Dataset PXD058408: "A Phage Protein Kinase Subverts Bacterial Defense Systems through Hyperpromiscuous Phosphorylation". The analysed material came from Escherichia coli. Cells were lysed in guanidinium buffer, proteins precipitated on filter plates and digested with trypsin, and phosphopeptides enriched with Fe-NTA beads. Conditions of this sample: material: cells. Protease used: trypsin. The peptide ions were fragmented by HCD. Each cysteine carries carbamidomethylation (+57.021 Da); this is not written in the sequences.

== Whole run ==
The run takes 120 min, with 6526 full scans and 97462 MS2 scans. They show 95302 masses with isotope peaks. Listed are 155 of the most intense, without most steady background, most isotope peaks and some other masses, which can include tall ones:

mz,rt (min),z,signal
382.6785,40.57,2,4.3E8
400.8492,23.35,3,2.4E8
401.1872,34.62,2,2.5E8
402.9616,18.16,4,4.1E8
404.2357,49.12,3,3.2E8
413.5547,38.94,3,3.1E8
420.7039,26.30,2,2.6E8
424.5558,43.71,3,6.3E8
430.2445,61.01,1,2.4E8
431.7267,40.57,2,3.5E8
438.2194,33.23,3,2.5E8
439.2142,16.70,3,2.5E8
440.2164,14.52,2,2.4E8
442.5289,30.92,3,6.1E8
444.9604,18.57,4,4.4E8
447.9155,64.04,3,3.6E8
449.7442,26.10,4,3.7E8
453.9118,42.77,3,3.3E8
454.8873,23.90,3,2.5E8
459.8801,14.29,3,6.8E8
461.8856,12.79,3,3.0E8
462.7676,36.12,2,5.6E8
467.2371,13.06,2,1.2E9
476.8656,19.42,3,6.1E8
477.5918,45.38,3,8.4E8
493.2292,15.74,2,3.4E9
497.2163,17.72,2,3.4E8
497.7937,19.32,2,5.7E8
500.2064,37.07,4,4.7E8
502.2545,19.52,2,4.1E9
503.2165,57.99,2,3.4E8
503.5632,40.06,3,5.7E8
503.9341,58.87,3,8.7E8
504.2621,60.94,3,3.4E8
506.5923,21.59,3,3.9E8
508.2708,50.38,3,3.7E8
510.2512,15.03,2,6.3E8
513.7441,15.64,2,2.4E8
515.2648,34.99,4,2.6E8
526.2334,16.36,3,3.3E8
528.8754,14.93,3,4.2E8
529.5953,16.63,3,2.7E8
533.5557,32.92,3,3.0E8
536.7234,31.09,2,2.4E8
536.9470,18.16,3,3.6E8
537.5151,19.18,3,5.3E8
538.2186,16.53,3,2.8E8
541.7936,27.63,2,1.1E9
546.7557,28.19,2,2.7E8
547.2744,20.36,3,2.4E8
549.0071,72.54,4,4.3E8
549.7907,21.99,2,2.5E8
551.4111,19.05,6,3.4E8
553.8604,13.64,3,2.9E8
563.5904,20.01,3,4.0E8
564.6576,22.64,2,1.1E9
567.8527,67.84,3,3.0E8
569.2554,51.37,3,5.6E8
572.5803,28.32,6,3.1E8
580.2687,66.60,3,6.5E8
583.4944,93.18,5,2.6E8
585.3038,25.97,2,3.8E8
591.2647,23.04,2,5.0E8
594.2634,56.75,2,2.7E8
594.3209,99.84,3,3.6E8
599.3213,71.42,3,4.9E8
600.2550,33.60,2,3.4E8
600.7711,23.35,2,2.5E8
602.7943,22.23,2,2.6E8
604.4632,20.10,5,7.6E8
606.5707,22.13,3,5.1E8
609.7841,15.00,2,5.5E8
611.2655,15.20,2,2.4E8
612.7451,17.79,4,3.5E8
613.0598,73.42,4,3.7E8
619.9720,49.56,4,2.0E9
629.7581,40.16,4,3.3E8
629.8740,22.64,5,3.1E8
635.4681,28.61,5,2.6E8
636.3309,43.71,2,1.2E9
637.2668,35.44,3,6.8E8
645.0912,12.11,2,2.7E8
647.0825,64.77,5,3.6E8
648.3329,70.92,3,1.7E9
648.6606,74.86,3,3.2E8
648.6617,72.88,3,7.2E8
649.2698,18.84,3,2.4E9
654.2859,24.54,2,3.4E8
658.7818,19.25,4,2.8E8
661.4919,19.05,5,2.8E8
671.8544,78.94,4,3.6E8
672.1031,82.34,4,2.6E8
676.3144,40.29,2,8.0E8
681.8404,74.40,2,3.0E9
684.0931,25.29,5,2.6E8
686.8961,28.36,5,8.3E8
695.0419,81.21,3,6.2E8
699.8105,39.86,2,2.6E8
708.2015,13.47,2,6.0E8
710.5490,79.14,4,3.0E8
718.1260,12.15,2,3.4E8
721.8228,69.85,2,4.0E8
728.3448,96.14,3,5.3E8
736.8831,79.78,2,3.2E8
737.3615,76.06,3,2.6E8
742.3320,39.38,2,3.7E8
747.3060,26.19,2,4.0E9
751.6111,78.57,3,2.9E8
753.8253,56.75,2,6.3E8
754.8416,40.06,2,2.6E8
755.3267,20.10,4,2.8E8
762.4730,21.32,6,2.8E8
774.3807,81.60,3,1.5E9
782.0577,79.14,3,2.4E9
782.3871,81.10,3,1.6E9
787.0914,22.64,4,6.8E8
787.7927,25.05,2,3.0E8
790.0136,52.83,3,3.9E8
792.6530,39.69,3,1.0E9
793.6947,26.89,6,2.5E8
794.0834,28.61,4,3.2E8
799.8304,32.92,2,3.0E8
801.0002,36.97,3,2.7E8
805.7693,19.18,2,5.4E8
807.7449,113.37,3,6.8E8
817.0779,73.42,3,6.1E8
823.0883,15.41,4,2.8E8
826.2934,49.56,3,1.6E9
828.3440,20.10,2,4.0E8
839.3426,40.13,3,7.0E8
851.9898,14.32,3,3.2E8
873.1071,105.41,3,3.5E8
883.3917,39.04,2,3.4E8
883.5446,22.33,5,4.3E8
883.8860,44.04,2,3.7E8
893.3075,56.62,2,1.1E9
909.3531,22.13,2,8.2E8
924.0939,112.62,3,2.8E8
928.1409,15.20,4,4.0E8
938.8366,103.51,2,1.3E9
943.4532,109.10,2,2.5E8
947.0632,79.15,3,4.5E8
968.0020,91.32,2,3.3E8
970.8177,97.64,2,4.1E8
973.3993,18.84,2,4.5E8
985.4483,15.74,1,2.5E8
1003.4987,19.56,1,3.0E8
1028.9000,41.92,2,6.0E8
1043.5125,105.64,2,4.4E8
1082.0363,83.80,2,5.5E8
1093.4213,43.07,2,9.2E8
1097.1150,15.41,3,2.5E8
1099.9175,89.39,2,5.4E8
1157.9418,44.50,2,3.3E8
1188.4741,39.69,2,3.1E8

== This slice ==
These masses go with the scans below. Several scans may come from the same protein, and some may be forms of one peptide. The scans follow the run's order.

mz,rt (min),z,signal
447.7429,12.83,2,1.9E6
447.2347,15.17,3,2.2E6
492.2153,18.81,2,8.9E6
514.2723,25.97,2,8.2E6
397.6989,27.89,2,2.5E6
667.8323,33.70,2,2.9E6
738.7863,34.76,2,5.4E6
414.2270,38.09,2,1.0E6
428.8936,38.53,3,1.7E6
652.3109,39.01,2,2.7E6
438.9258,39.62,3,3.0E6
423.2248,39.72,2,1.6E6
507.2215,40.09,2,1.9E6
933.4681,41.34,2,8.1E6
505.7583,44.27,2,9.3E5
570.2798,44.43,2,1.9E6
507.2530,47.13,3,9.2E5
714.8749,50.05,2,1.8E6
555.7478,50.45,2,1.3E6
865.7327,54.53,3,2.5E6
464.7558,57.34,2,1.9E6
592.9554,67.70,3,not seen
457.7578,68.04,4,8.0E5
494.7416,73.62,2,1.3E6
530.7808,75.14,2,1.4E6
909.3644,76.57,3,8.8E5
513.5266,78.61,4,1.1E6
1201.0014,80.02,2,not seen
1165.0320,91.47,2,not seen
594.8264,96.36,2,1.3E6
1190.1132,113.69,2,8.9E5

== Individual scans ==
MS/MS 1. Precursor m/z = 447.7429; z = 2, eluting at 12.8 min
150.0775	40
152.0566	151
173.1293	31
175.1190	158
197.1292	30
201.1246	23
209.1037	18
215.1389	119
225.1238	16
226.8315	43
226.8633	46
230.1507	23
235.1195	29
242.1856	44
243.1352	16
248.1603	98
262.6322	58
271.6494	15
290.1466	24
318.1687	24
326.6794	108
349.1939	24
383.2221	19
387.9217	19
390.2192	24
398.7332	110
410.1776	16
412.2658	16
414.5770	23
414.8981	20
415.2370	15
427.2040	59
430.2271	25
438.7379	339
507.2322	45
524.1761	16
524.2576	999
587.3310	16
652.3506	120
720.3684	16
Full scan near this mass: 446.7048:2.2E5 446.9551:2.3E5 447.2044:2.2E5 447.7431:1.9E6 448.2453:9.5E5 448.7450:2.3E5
Best match: ELKPHDR [very high]
Fragment assignments:
y1 175.12
a2 215.14
b2-H2O 225.12
PH internal 235.12
LK internal 242.19
b2 243.14
y4 2+ 262.63
y2 290.15
y5-NH3 2+ 318.17
y5 2+ 326.68
y6 2+ 383.22
y3-NH3 410.18
y3 427.20
precursor-H2O 2+ 438.74
y4-NH3 507.23
y4 524.26
b5-H2O 587.33
y5 652.35
b6 720.37

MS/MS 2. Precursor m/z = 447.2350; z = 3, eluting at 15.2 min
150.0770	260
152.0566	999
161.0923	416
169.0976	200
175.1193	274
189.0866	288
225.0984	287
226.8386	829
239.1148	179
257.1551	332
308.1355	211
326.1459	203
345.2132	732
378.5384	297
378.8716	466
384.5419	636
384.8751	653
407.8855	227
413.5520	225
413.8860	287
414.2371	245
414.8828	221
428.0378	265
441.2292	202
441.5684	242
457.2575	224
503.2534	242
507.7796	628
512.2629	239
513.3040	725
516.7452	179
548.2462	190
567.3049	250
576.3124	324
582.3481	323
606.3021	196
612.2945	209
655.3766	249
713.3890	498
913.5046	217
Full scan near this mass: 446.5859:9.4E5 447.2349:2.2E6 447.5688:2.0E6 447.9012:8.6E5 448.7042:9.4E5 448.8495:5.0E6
Best match: TEQTQPAAPAKPT [low]
Fragment assignments:
y5 2+ 257.16
y3 345.21
y12 3+ 413.55
y12 3+ M+1 413.89
precursor-H2O 3+ 441.23
y5 513.30
y6-NH3 567.30
y7 655.38

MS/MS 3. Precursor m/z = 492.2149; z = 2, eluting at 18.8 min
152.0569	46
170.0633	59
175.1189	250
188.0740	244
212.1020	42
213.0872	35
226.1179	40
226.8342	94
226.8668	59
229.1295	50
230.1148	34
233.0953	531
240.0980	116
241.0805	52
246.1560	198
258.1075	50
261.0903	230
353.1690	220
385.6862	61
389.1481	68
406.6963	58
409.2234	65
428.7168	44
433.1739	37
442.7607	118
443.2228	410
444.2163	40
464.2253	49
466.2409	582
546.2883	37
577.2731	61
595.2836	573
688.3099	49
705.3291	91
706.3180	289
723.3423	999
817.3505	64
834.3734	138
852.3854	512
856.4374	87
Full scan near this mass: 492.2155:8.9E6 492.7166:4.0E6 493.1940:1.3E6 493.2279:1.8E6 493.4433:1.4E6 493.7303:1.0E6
Best match: MEQEGYAR [very high]
Fragment assignments:
y1 175.12
y2-NH3 229.13
EQ-CO internal 230.11
a2 233.10
EQ-H2O internal 240.10
y2 246.16
EQ internal 258.11
b2 261.09
y6-H2O 2+ 353.17
b3 389.15
y3 409.22
y4 466.24
y5-H2O 577.27
y5 595.28
y6-H2O 705.33
y6-NH3 706.32
y6 723.34
y7-H2O 834.37
y7 852.39

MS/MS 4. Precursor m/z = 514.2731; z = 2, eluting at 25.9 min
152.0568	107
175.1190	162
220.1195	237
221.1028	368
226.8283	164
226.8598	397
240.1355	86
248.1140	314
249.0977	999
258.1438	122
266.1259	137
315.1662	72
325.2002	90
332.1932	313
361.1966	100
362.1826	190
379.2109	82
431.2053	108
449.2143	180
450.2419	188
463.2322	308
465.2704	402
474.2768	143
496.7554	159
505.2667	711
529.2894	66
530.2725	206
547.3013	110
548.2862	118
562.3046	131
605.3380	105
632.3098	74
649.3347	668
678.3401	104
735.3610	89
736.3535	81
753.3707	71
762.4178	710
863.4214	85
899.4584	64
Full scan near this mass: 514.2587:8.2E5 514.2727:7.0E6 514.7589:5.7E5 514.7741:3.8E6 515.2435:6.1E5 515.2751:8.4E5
Best match: QHLSVMGQK [very high]
Fragment assignments:
b2-H2O 248.11
b2-NH3 249.10
y2-NH3 258.14
b2 266.13
y3-NH3 315.17
y3 332.19
b3-H2O 361.20
b3-NH3 362.18
b3 379.21
b4-NH3 449.21
y8 2+ 450.24
y4 463.23
precursor-H2O 2+ 505.27
b5-H2O 547.30
b5-NH3 548.29
y5 562.30
y6-NH3 632.31
y6 649.33
b6-H2O 678.34
b7-H2O 735.36
b7-NH3 736.35
b7 753.37
y7 762.42
b8-H2O 863.42

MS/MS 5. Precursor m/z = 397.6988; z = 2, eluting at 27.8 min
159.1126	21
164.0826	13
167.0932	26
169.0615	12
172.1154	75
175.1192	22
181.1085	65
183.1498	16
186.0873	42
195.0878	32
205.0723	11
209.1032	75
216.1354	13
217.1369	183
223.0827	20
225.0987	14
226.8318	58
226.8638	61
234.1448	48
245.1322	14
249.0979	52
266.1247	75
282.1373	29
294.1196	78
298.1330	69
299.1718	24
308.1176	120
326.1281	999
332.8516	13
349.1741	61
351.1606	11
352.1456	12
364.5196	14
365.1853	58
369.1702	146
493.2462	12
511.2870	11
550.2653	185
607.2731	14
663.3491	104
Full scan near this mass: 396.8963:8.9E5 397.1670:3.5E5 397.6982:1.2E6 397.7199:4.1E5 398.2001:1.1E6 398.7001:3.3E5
Best match: MLGQMSK [very high]
Fragment assignments:
y2-H2O 216.14
a2 217.14
y2 234.14
b2 245.13
LGQ internal 299.17
y3 365.19
y4 493.25
y5 550.27
y6 663.35

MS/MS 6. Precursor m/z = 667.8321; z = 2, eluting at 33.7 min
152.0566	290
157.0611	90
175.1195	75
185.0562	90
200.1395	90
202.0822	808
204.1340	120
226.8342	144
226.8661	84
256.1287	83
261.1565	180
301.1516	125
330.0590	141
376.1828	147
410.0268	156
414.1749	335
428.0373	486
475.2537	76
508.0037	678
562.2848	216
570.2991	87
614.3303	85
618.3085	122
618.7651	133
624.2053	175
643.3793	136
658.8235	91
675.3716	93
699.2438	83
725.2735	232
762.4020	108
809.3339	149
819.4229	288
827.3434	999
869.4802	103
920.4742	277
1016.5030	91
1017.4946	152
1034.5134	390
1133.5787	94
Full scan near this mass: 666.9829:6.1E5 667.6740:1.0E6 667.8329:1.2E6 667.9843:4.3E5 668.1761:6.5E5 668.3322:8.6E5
Best match: SNVNTGSLSVDNK [very high]
Fragment assignments:
b2-NH3 185.06
b2 202.08
y2 261.16
b3 301.15
y3 376.18
y4 475.25
y5 562.28
precursor-H2O 2+ 658.82
y6 675.37
y7 762.40
y8 819.42
y9 920.47
y10-H2O 1016.50
y10-NH3 1017.49
y10 1034.51
y11 1133.58

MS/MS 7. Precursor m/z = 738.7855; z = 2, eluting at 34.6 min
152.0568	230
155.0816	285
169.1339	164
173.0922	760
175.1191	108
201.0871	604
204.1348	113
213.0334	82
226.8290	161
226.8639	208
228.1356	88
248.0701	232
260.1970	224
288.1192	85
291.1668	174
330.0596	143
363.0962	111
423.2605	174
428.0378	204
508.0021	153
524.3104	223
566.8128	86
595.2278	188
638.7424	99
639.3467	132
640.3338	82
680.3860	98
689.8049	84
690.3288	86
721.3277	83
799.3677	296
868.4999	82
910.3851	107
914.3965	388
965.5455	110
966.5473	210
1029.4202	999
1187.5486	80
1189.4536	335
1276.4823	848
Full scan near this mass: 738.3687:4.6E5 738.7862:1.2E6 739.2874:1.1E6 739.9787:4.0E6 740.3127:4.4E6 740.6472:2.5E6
Best match: AESCDDCDTYLK [very high]
Fragment assignments:
a2 173.09
b2 201.09
SC internal 248.07
y2 260.20
b3 288.12
SCD internal 363.10
y3 423.26
y4 524.31
y9 2+ 595.23
y10 2+ 638.74
y6 799.37
y7 914.40
y8 1029.42
y9 1189.45
y10 1276.48

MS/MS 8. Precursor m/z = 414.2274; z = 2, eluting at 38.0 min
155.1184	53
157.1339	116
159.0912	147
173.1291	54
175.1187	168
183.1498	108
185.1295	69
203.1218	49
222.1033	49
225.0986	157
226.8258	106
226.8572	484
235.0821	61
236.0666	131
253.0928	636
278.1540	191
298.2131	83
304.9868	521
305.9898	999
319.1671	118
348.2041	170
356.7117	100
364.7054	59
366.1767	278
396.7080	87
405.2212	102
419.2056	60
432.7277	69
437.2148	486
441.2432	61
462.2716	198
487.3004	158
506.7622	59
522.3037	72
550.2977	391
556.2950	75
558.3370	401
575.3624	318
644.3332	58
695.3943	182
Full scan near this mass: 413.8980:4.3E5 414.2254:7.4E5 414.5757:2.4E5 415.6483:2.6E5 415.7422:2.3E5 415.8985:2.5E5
Best match: DHLALMK [very high]
Fragment assignments:
LA-CO internal 157.13
LA internal 185.13
a2 225.10
b2-H2O 235.08
b2 253.09
y2 278.15
LAL internal 298.21
y6 2+ 356.71
b3 366.18
precursor-H2O 2+ 405.22
b4-H2O 419.21
b4 437.21
y4 462.27
a5 522.30
b5 550.30
y5-NH3 558.34
y5 575.36
y6-NH3 695.39

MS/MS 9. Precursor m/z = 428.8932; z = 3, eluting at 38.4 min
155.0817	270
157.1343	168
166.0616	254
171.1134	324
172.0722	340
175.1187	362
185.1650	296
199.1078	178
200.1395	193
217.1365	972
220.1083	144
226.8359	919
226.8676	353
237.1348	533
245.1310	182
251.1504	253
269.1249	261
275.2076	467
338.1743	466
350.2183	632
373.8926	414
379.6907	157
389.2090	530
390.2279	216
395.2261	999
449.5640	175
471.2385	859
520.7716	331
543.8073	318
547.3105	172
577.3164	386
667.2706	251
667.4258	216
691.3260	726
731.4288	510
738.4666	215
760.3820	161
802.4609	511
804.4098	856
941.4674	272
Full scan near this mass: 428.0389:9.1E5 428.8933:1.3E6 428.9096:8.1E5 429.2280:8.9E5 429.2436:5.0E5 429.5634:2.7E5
Best match: MLVHLGEDDKK [very high]
Fragment assignments:
a2 217.14
b2 245.13
y2 275.21
LVH internal 350.22
y8 2+ 471.24
y9 2+ 520.77
y10 2+ 577.32
y6 691.33
y7 804.41
y8 941.47

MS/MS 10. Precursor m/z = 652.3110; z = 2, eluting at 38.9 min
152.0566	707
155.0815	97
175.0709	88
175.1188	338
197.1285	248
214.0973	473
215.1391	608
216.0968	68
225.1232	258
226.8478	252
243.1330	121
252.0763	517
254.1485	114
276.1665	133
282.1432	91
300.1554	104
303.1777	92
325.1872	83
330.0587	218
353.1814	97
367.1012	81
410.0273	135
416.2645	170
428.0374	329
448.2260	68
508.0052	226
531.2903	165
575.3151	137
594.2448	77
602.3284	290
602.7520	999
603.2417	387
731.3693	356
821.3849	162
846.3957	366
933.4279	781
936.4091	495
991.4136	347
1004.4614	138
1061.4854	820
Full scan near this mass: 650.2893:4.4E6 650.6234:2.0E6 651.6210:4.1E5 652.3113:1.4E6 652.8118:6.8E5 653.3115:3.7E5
Best match: ELGASDEADLQR [very high]
Fragment assignments:
y1 175.12
a2 215.14
GAS internal 216.10
b2-H2O 225.12
b2 243.13
b3-H2O 282.14
b3 300.16
y2 303.18
b4-H2O 353.18
y3 416.26
y4 531.29
y5 602.33
y6 731.37
y7 846.40
y8 933.43
y9 1004.46
y10 1061.49

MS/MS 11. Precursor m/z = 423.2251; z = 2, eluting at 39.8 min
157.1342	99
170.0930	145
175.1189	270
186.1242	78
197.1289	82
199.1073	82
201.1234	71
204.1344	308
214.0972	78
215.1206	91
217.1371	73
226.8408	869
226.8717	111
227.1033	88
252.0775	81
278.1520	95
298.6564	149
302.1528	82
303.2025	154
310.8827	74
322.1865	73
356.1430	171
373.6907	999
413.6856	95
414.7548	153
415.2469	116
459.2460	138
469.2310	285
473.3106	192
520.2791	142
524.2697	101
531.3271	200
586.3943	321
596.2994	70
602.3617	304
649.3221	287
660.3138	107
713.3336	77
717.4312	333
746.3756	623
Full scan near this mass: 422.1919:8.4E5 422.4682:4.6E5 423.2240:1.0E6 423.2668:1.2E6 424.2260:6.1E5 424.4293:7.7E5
Best match: VPEELMK [very high]
Fragment assignments:
b2 197.13
y2 278.15
PEE internal 356.14
y6 2+ 373.69
PEEL internal 469.23
y4 520.28
y5 649.32
y6 746.38

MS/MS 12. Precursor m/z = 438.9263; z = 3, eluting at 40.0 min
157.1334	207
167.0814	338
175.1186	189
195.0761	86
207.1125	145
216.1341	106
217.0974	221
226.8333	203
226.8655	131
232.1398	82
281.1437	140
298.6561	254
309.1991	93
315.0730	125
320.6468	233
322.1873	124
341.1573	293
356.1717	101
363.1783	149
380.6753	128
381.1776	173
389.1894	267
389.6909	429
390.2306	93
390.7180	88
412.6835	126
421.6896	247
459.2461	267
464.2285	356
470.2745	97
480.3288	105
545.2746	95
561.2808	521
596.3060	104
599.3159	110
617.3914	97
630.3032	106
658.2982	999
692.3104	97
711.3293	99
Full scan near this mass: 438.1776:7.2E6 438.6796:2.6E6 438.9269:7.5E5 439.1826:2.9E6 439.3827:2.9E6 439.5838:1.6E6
Best match: RPLLHVETPPR [high]
Fragment assignments:
y1 175.12
b5 2+ 309.20
y4 470.27
b4 480.33
y5 599.32
b5 617.39

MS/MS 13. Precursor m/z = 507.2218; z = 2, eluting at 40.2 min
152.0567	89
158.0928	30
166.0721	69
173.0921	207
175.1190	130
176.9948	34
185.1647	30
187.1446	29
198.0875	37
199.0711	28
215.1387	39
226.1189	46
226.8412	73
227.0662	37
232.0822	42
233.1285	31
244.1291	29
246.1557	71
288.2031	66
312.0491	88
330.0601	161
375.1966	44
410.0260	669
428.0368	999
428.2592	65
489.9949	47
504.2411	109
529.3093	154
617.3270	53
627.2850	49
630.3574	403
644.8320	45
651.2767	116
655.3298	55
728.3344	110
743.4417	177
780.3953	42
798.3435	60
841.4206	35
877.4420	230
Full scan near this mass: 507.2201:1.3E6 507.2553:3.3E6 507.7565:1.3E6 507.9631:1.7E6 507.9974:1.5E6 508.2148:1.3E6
Best match: GSAFSMEER [high]
Fragment assignments:
y1-NH3 158.09
y1 175.12
b3-H2O 198.09
y5 651.28
y6 798.34

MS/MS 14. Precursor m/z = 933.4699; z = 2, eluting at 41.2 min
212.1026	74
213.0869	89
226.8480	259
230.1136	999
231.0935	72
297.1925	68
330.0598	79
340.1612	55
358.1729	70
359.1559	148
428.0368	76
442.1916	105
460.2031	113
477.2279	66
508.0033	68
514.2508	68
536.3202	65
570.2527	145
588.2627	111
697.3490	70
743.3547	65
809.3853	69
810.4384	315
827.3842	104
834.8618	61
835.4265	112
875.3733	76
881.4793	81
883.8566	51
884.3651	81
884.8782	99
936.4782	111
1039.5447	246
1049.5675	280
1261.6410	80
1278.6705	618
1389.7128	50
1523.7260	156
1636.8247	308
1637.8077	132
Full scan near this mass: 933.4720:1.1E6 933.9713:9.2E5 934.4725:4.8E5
Best match: TEQTQPAAPAKPTSDIPN [high]
Fragment assignments:
y2-H2O 212.10
b2-H2O 213.09
y2 230.11
b2 231.09
PAK internal 297.19
QTQ-H2O internal 340.16
QTQ internal 358.17
b3 359.16
b4-H2O 442.19
b4 460.20
PTSDI internal 514.25
PAAPAK internal 536.32
b5-H2O 570.25
b5 588.26
y7 743.35
b8-H2O 809.39
b8 827.38
y10 1039.54
y13-NH3 1261.64
y13 1278.67
y14-NH3 1389.71
b15 1523.73
b16 1636.82

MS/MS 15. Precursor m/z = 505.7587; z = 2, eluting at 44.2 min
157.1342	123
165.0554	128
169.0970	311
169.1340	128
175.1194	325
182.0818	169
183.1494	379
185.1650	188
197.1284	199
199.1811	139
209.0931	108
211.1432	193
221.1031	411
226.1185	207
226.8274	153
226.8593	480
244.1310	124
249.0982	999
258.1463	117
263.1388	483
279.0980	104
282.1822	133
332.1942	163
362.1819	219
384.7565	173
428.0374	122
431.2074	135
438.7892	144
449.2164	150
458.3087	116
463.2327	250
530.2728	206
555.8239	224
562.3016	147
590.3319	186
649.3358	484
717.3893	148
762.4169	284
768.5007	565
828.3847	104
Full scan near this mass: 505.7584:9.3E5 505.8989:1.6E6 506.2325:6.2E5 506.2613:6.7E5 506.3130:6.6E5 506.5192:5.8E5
Compared with scan 4, the neutral mass is about 17.03 Da lighter. Recurring here: scan 4's y3, y4, y5, y6 and y7. Moved by the same mass: scan 4's b2 to 249.10, b3 to 362.18.
Best match: (-17.03)-QHLSVMGQK [very high]
Fragment assignments:
a2 221.10
b2 249.10
y2-NH3 258.15
y3 332.19
b3 362.18
b4-H2O 431.21
b4 449.22
y4 463.23
b5-H2O 530.27
y5 562.30
y6 649.34
y7 762.42

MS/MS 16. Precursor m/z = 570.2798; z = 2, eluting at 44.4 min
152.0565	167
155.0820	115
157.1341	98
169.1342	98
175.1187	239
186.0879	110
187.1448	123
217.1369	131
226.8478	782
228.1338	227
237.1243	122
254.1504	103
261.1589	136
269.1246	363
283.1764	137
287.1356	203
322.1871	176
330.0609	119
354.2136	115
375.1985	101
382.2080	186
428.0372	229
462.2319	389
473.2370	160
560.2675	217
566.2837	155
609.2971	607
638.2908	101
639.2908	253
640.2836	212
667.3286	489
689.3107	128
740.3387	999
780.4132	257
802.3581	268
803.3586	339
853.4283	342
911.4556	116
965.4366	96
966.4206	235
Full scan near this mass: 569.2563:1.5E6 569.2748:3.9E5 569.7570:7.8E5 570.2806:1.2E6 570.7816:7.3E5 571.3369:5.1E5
Best match: AGGTIMFSNNK [very high]
Fragment assignments:
b3 186.09
y2 261.16
b4-H2O 269.12
b4 287.14
y3 375.20
b5-H2O 382.21
y4 462.23
y5 609.30
y6 740.34
y7 853.43

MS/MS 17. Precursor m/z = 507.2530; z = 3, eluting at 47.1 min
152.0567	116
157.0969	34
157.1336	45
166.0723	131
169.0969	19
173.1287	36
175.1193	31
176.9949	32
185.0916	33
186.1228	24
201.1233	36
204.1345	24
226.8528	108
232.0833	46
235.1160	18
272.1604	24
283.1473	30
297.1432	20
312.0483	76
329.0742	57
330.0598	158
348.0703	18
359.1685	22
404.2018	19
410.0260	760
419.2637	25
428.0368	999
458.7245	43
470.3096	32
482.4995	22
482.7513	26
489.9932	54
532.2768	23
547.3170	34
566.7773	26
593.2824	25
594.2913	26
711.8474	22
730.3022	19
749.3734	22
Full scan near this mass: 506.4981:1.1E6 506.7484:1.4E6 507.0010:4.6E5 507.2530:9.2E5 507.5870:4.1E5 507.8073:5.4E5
Best match: AQLNDATFAASPEGK [low]
Fragment assignments:
y2-H2O 186.12
y2 204.13

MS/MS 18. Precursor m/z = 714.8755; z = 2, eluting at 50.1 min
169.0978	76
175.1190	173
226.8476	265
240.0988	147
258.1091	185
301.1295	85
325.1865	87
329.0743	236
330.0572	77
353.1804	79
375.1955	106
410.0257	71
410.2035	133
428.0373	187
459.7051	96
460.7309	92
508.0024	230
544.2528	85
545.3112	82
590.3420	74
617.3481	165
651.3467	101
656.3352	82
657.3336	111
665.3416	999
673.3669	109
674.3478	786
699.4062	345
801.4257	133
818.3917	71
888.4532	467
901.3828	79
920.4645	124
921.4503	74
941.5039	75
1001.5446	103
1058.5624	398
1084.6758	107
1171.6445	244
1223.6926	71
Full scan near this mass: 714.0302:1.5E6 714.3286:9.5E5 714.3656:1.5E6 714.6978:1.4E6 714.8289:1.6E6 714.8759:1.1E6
Best match: EQLGLSQQAVAER [very high]
Fragment assignments:
y1 175.12
b2-H2O 240.10
b2 258.11
b3-H2O 353.18
y3 375.20
b4-H2O 410.20
y5 545.31
y6-NH3 656.34
y6 673.37
y7 801.43
y8 888.45
y9 1001.54
y10 1058.56
y11 1171.64

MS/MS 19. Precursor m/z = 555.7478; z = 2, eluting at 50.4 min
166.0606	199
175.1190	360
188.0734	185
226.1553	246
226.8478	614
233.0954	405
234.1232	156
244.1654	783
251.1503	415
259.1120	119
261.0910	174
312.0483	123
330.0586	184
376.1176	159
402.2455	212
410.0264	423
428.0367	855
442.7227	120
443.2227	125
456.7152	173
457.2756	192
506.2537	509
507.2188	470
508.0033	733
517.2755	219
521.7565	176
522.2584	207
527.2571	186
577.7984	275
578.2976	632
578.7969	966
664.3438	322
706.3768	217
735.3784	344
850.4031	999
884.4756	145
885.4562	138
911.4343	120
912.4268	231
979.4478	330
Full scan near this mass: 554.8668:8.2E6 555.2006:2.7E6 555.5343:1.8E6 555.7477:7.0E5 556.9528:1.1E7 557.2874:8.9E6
Best match: MEDAFDVQR [very high]
Fragment assignments:
y1 175.12
a2 233.10
b2 261.09
b3 376.12
y3 402.25
y4 517.28
y5 664.34
y6 735.38
y7 850.40
y8 979.45

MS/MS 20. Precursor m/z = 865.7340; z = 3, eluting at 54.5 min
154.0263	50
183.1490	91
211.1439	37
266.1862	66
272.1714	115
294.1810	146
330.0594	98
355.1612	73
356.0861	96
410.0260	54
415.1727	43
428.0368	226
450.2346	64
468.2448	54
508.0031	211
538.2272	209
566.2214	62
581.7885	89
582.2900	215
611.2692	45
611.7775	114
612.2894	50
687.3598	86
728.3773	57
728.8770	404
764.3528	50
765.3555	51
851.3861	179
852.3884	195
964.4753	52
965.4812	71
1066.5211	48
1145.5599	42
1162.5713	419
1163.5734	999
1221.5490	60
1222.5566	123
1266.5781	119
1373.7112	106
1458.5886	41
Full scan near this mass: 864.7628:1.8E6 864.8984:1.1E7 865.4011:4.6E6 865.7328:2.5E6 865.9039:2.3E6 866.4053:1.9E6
Best match: NYHVAESTPDSKPAMVAEDYTNR [low]
Fragment assignments:
b3 415.17
y11 1266.58

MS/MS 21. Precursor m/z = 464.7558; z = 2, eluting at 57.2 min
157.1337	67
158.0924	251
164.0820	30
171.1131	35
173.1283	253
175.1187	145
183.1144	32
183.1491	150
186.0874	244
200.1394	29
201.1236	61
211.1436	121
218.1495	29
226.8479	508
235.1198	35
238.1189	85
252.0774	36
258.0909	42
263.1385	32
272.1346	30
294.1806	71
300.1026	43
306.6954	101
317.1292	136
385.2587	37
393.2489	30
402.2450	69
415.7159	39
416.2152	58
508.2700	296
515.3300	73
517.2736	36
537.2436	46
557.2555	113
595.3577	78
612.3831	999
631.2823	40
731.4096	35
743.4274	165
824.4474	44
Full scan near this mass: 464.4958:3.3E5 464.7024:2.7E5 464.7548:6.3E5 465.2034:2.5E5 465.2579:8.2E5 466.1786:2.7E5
Best match: NAMPLLNR [very high]
Fragment assignments:
a2 158.09
y1 175.12
PL-CO internal 183.15
b2 186.09
PL internal 211.14
y2-NH3 272.13
b3-NH3 300.10
y5 2+ 306.70
b3 317.13
y3 402.25
y4 515.33
y5-NH3 595.36
y5 612.38
y6 743.43

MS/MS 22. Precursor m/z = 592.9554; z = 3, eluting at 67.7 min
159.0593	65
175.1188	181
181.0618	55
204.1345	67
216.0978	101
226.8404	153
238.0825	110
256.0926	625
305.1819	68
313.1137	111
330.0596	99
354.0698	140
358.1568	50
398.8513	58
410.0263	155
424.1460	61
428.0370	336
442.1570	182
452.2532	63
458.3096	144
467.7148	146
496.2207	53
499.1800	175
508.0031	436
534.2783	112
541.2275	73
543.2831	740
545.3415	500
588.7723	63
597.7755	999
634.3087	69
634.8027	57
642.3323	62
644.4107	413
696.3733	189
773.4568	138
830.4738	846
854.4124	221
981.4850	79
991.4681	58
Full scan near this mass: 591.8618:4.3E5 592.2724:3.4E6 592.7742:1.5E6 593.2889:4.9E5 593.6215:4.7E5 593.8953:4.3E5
Best match: SQFFYIHPDNPQQR [high]
Fragment assignments:
y1 175.12
b2 216.10
y10 2+ 634.31
y5 642.33
y7 854.41
y8 991.47

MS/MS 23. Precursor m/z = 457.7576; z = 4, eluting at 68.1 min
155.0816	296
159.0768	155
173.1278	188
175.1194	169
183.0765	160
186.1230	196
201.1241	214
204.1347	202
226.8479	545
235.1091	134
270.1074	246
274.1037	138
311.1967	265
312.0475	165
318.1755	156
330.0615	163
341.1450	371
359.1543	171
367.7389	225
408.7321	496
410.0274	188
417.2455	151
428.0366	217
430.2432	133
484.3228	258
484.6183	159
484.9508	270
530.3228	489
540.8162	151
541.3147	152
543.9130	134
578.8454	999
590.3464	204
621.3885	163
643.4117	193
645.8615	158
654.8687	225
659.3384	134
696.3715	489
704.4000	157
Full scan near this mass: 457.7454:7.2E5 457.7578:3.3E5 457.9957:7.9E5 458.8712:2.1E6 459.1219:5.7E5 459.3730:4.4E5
Best match: EASAQGKPPLDIHVLPR [high]
Fragment assignments:
y1 175.12
b2-H2O 183.08
b3-H2O 270.11
y5 2+ 311.20
b4-H2O 341.15
b4 359.15
y6 2+ 367.74
y4 484.32
y9 2+ 530.32
y10 2+ 578.85
y5 621.39

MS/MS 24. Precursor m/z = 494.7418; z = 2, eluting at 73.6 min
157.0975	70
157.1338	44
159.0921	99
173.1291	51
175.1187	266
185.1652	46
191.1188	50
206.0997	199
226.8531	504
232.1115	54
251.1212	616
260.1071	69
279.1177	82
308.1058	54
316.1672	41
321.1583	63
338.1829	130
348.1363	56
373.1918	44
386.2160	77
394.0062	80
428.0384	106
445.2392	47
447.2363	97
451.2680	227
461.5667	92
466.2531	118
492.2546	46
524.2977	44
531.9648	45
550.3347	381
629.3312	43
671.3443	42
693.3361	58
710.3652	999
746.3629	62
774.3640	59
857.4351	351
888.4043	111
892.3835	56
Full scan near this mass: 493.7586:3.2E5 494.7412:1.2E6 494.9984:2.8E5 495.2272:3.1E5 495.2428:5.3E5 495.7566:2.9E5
Best match: MFCVIYR [very high]
Fragment assignments:
y1 175.12
CV-CO internal 232.11
a2 251.12
CV internal 260.11
b2 279.12
FC internal 308.11
y2-NH3 321.16
y2 338.18
CVI internal 373.19
y3 451.27
y4 550.33
y5-NH3 693.34
y5 710.37
y6 857.44

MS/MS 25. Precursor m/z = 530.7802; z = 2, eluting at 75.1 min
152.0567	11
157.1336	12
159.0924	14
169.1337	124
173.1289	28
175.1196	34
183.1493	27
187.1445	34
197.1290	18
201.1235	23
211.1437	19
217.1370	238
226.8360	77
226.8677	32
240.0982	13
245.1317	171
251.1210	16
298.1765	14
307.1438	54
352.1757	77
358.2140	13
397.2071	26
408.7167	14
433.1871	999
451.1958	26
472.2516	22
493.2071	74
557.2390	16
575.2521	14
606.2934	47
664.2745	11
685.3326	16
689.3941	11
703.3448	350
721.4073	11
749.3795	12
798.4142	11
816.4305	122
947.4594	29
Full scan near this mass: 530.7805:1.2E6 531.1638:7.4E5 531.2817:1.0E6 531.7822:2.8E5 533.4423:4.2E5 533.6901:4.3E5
Best match: IMLPLGECK [very high]
Fragment assignments:
LP-CO internal 183.15
LP internal 211.14
a2 217.14
b2 245.13
y2 307.14
y6 2+ 352.18
b3 358.21
PLGE internal 397.21
y7 2+ 408.72
y4 493.21
PLGEC internal 557.24
y5 606.29
y6-H2O 685.33
y6 703.34
y7-H2O 798.41
y7 816.43
y8 947.46

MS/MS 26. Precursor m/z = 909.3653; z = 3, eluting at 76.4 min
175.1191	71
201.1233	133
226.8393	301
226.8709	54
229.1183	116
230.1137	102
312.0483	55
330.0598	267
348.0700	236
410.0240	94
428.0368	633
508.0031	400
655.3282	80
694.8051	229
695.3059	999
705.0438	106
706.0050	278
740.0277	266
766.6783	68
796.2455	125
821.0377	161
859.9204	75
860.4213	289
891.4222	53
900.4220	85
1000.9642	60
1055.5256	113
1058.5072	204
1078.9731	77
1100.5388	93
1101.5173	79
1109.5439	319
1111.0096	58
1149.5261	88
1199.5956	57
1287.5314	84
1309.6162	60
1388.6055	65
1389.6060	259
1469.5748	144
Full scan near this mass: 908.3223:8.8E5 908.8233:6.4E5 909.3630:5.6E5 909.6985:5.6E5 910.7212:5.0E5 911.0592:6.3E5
Best match: unassigned

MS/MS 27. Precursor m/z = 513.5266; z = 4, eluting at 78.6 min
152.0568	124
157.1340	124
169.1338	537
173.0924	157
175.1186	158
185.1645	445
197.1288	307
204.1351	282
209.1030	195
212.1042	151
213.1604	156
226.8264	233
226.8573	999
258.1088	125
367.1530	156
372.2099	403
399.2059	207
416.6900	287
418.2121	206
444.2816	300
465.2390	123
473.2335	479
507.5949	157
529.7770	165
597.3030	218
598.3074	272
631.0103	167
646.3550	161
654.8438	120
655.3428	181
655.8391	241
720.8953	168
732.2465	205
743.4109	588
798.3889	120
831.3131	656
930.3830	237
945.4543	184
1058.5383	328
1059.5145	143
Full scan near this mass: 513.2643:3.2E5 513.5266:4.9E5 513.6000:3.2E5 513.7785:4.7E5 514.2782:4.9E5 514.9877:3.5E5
Best match: AHNSGHEVLIHLPMAPLSK [very high]
Fragment assignments:
b2 209.10
b7 2+ 367.15
y7 2+ 372.21
b11 3+ 399.21
b8 2+ 416.69
y4 444.28
b9 2+ 473.23
b10 2+ 529.78
PMAPLS internal 597.30
b11 2+ 598.31
y6 646.36
b12 2+ 654.84
b12 2+ M+1 655.34
b12 2+ M+2 655.84
y7 743.41
b9 945.45
b10 1058.54

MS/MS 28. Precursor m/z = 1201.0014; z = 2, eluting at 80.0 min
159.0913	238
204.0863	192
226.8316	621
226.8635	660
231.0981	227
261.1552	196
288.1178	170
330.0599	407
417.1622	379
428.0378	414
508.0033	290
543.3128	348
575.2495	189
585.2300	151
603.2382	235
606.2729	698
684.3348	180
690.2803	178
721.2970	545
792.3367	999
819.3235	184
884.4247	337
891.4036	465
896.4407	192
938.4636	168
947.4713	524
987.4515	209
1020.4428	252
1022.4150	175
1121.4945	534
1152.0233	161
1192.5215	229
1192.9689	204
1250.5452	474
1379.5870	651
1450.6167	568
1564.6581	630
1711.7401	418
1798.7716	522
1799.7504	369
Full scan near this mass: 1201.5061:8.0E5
Best match: TEGEWSFNAEETEVADSEENK [very high]
Fragment assignments:
W immonium 159.09
b2 231.10
y2 261.16
b3 288.12
b4 417.16
a5 575.25
b5-H2O 585.23
b5 603.24
y5 606.27
b6 690.28
y6 721.30
y7 792.34
b7-H2O 819.32
y8 891.40
y9 1020.44
b9 1022.42
y10 1121.49
y11 1250.55
y12 1379.59
y13 1450.62
y14 1564.66
y15 1711.74
y16 1798.77

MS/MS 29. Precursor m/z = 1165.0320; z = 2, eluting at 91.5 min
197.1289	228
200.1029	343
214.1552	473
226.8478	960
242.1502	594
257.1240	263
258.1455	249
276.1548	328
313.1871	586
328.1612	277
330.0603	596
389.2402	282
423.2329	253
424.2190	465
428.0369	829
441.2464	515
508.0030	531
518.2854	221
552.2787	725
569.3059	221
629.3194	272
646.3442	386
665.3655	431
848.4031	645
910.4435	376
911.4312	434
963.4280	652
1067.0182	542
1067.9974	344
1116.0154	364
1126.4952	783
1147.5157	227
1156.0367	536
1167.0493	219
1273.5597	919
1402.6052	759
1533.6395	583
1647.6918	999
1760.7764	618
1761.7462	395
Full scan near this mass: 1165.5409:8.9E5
Best match: QLAQQLNMEFYDSDQEIEK [very high]
Fragment assignments:
AQ internal 200.10
a2 214.16
b2 242.15
QQ internal 257.12
y2-H2O 258.15
y2 276.15
b3 313.19
AQQ internal 328.16
y3 389.24
b4-H2O 423.23
b4-NH3 424.22
b4 441.25
y4 518.29
b5-NH3 552.28
b5 569.31
y5-NH3 629.32
y5 646.34
b6-NH3 665.37
y7 848.40
b8-NH3 910.44
y8 963.43
y9 1126.50
precursor-H2O 2+ 1156.04
y10 1273.56
y11 1402.61
y12 1533.64
y13 1647.69
y14 1760.78

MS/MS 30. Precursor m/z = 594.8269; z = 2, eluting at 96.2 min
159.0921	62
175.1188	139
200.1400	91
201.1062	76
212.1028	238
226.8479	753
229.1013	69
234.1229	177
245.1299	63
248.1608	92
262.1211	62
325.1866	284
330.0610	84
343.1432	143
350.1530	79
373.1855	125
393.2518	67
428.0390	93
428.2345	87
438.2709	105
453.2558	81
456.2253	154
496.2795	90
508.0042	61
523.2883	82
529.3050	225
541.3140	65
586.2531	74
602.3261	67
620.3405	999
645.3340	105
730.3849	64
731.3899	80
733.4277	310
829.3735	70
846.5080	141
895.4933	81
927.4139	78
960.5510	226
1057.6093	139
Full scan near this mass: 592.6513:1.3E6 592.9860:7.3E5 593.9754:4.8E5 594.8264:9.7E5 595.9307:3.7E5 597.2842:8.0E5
Best match: MPNLLPFQTK [very high]
Fragment assignments:
a2 201.11
PN internal 212.10
b2 229.10
PF internal 245.13
y2 248.16
PNL internal 325.19
b3 343.14
PFQ internal 373.19
a4 428.23
PNLL internal 438.27
b4 456.23
y4 523.29
y9 2+ 529.31
y5-H2O 602.33
y5 620.34
y6 733.43
y7 846.51
y8 960.55
y9 1057.61

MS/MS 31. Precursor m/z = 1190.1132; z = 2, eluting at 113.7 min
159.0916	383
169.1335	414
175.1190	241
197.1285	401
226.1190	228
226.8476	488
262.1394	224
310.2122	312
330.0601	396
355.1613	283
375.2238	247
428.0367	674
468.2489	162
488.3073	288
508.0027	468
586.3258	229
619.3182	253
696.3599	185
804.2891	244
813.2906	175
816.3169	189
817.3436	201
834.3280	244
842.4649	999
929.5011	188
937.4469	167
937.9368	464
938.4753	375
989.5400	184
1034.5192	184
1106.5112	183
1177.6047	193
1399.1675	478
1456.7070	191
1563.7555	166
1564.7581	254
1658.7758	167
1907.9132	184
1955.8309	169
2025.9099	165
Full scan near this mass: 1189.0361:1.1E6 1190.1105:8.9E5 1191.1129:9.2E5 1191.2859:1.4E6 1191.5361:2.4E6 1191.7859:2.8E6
Best match: IVFLGAGSAGCGIAEMIISQTQR [low]
Fragment assignments:
y1 175.12
y5 619.32
y14 1563.76
y14 M+1 1564.76

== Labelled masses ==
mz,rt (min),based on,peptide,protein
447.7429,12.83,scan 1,ELKPHDR,arcA
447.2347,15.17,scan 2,TEQTQPAAPAKPT (only a guess),"secG, if the peptide is right"
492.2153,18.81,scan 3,MEQEGYAR,fdhE
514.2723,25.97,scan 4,QHLSVMGQK,ycgL
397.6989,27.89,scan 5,MLGQMSK,rlmL
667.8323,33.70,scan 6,SNVNTGSLSVDNK,-
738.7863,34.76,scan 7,AESCDDCDTYLK,fdhE
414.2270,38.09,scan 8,DHLALMK,rlmL
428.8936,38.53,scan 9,MLVHLGEDDKK,hsdM
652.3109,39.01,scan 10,ELGASDEADLQR,hsdM
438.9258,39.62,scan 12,RPLLHVETPPR,aroK
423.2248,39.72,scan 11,VPEELMK,ycgL
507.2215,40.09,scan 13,GSAFSMEER,maeA
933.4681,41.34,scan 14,TEQTQPAAPAKPTSDIPN,secG
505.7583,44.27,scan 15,(-17.03)-QHLSVMGQK,ycgL
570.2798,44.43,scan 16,AGGTIMFSNNK,rlmL
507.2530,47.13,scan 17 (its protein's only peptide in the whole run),AQLNDATFAASPEGK (uncertain),"nfrA, if the peptide is right (rests on one peptide)"
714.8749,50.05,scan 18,EQLGLSQQAVAER,rodZ
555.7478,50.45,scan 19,MEDAFDVQR,rlmL
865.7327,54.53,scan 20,NYHVAESTPDSKPAMVAEDYTNR (uncertain),"rlmL, if the peptide is right"
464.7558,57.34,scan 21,NAMPLLNR,maeA
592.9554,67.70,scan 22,SQFFYIHPDNPQQR,yciO
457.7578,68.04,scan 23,EASAQGKPPLDIHVLPR,fdhE
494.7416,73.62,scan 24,MFCVIYR,ycgL
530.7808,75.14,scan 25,IMLPLGECK,rlmL
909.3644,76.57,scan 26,unassigned,-
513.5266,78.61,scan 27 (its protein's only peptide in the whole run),AHNSGHEVLIHLPMAPLSK,yibQ (rests on one peptide)
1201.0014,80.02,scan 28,TEGEWSFNAEETEVADSEENK,hsdM
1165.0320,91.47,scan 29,QLAQQLNMEFYDSDQEIEK,aroK
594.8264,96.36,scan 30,MPNLLPFQTK,maeA
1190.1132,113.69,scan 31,IVFLGAGSAGCGIAEMIISQTQR (uncertain),"maeA, if the peptide is right"

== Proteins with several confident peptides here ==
- Scans 3, 7 and 23: 3 peptides of Protein FdhE (fdhE, P13024). These scans cover residues 83-99, 252-263 and 289-296 of its 309 residues.
- Scans 4, 11, 15 and 24: 3 peptides of Protein YcgL (ycgL, P0AB45). These scans cover residues 12-18, 38-44 and 94-102 of its 108 residues.
- Scans 5, 8, 16, 19 and 25: 5 peptides of Ribosomal RNA large subunit methyltransferase K/L (rlmL, P75864). These scans cover residues 57-65, 532-538, 625-640 and 648-658 of its 702 residues. Scan 20 may belong here too.
- Scans 9, 10 and 28: 3 peptides of Type I restriction enzyme EcoKI methylase subunit (hsdM, P08957). These scans cover residues 74-84, 416-436 and 506-517 of its 529 residues.
- Scans 12 and 29: 2 peptides of Shikimate kinase 1 (aroK, P0A6D9). These scans cover residues 23-41 and 120-130 of its 173 residues.
- Scans 13, 21 and 30: 3 peptides of NAD-dependent malic enzyme (maeA, P26616). These scans cover residues 29-37, 252-259 and 345-354 of its 565 residues. Scan 31 may belong here too.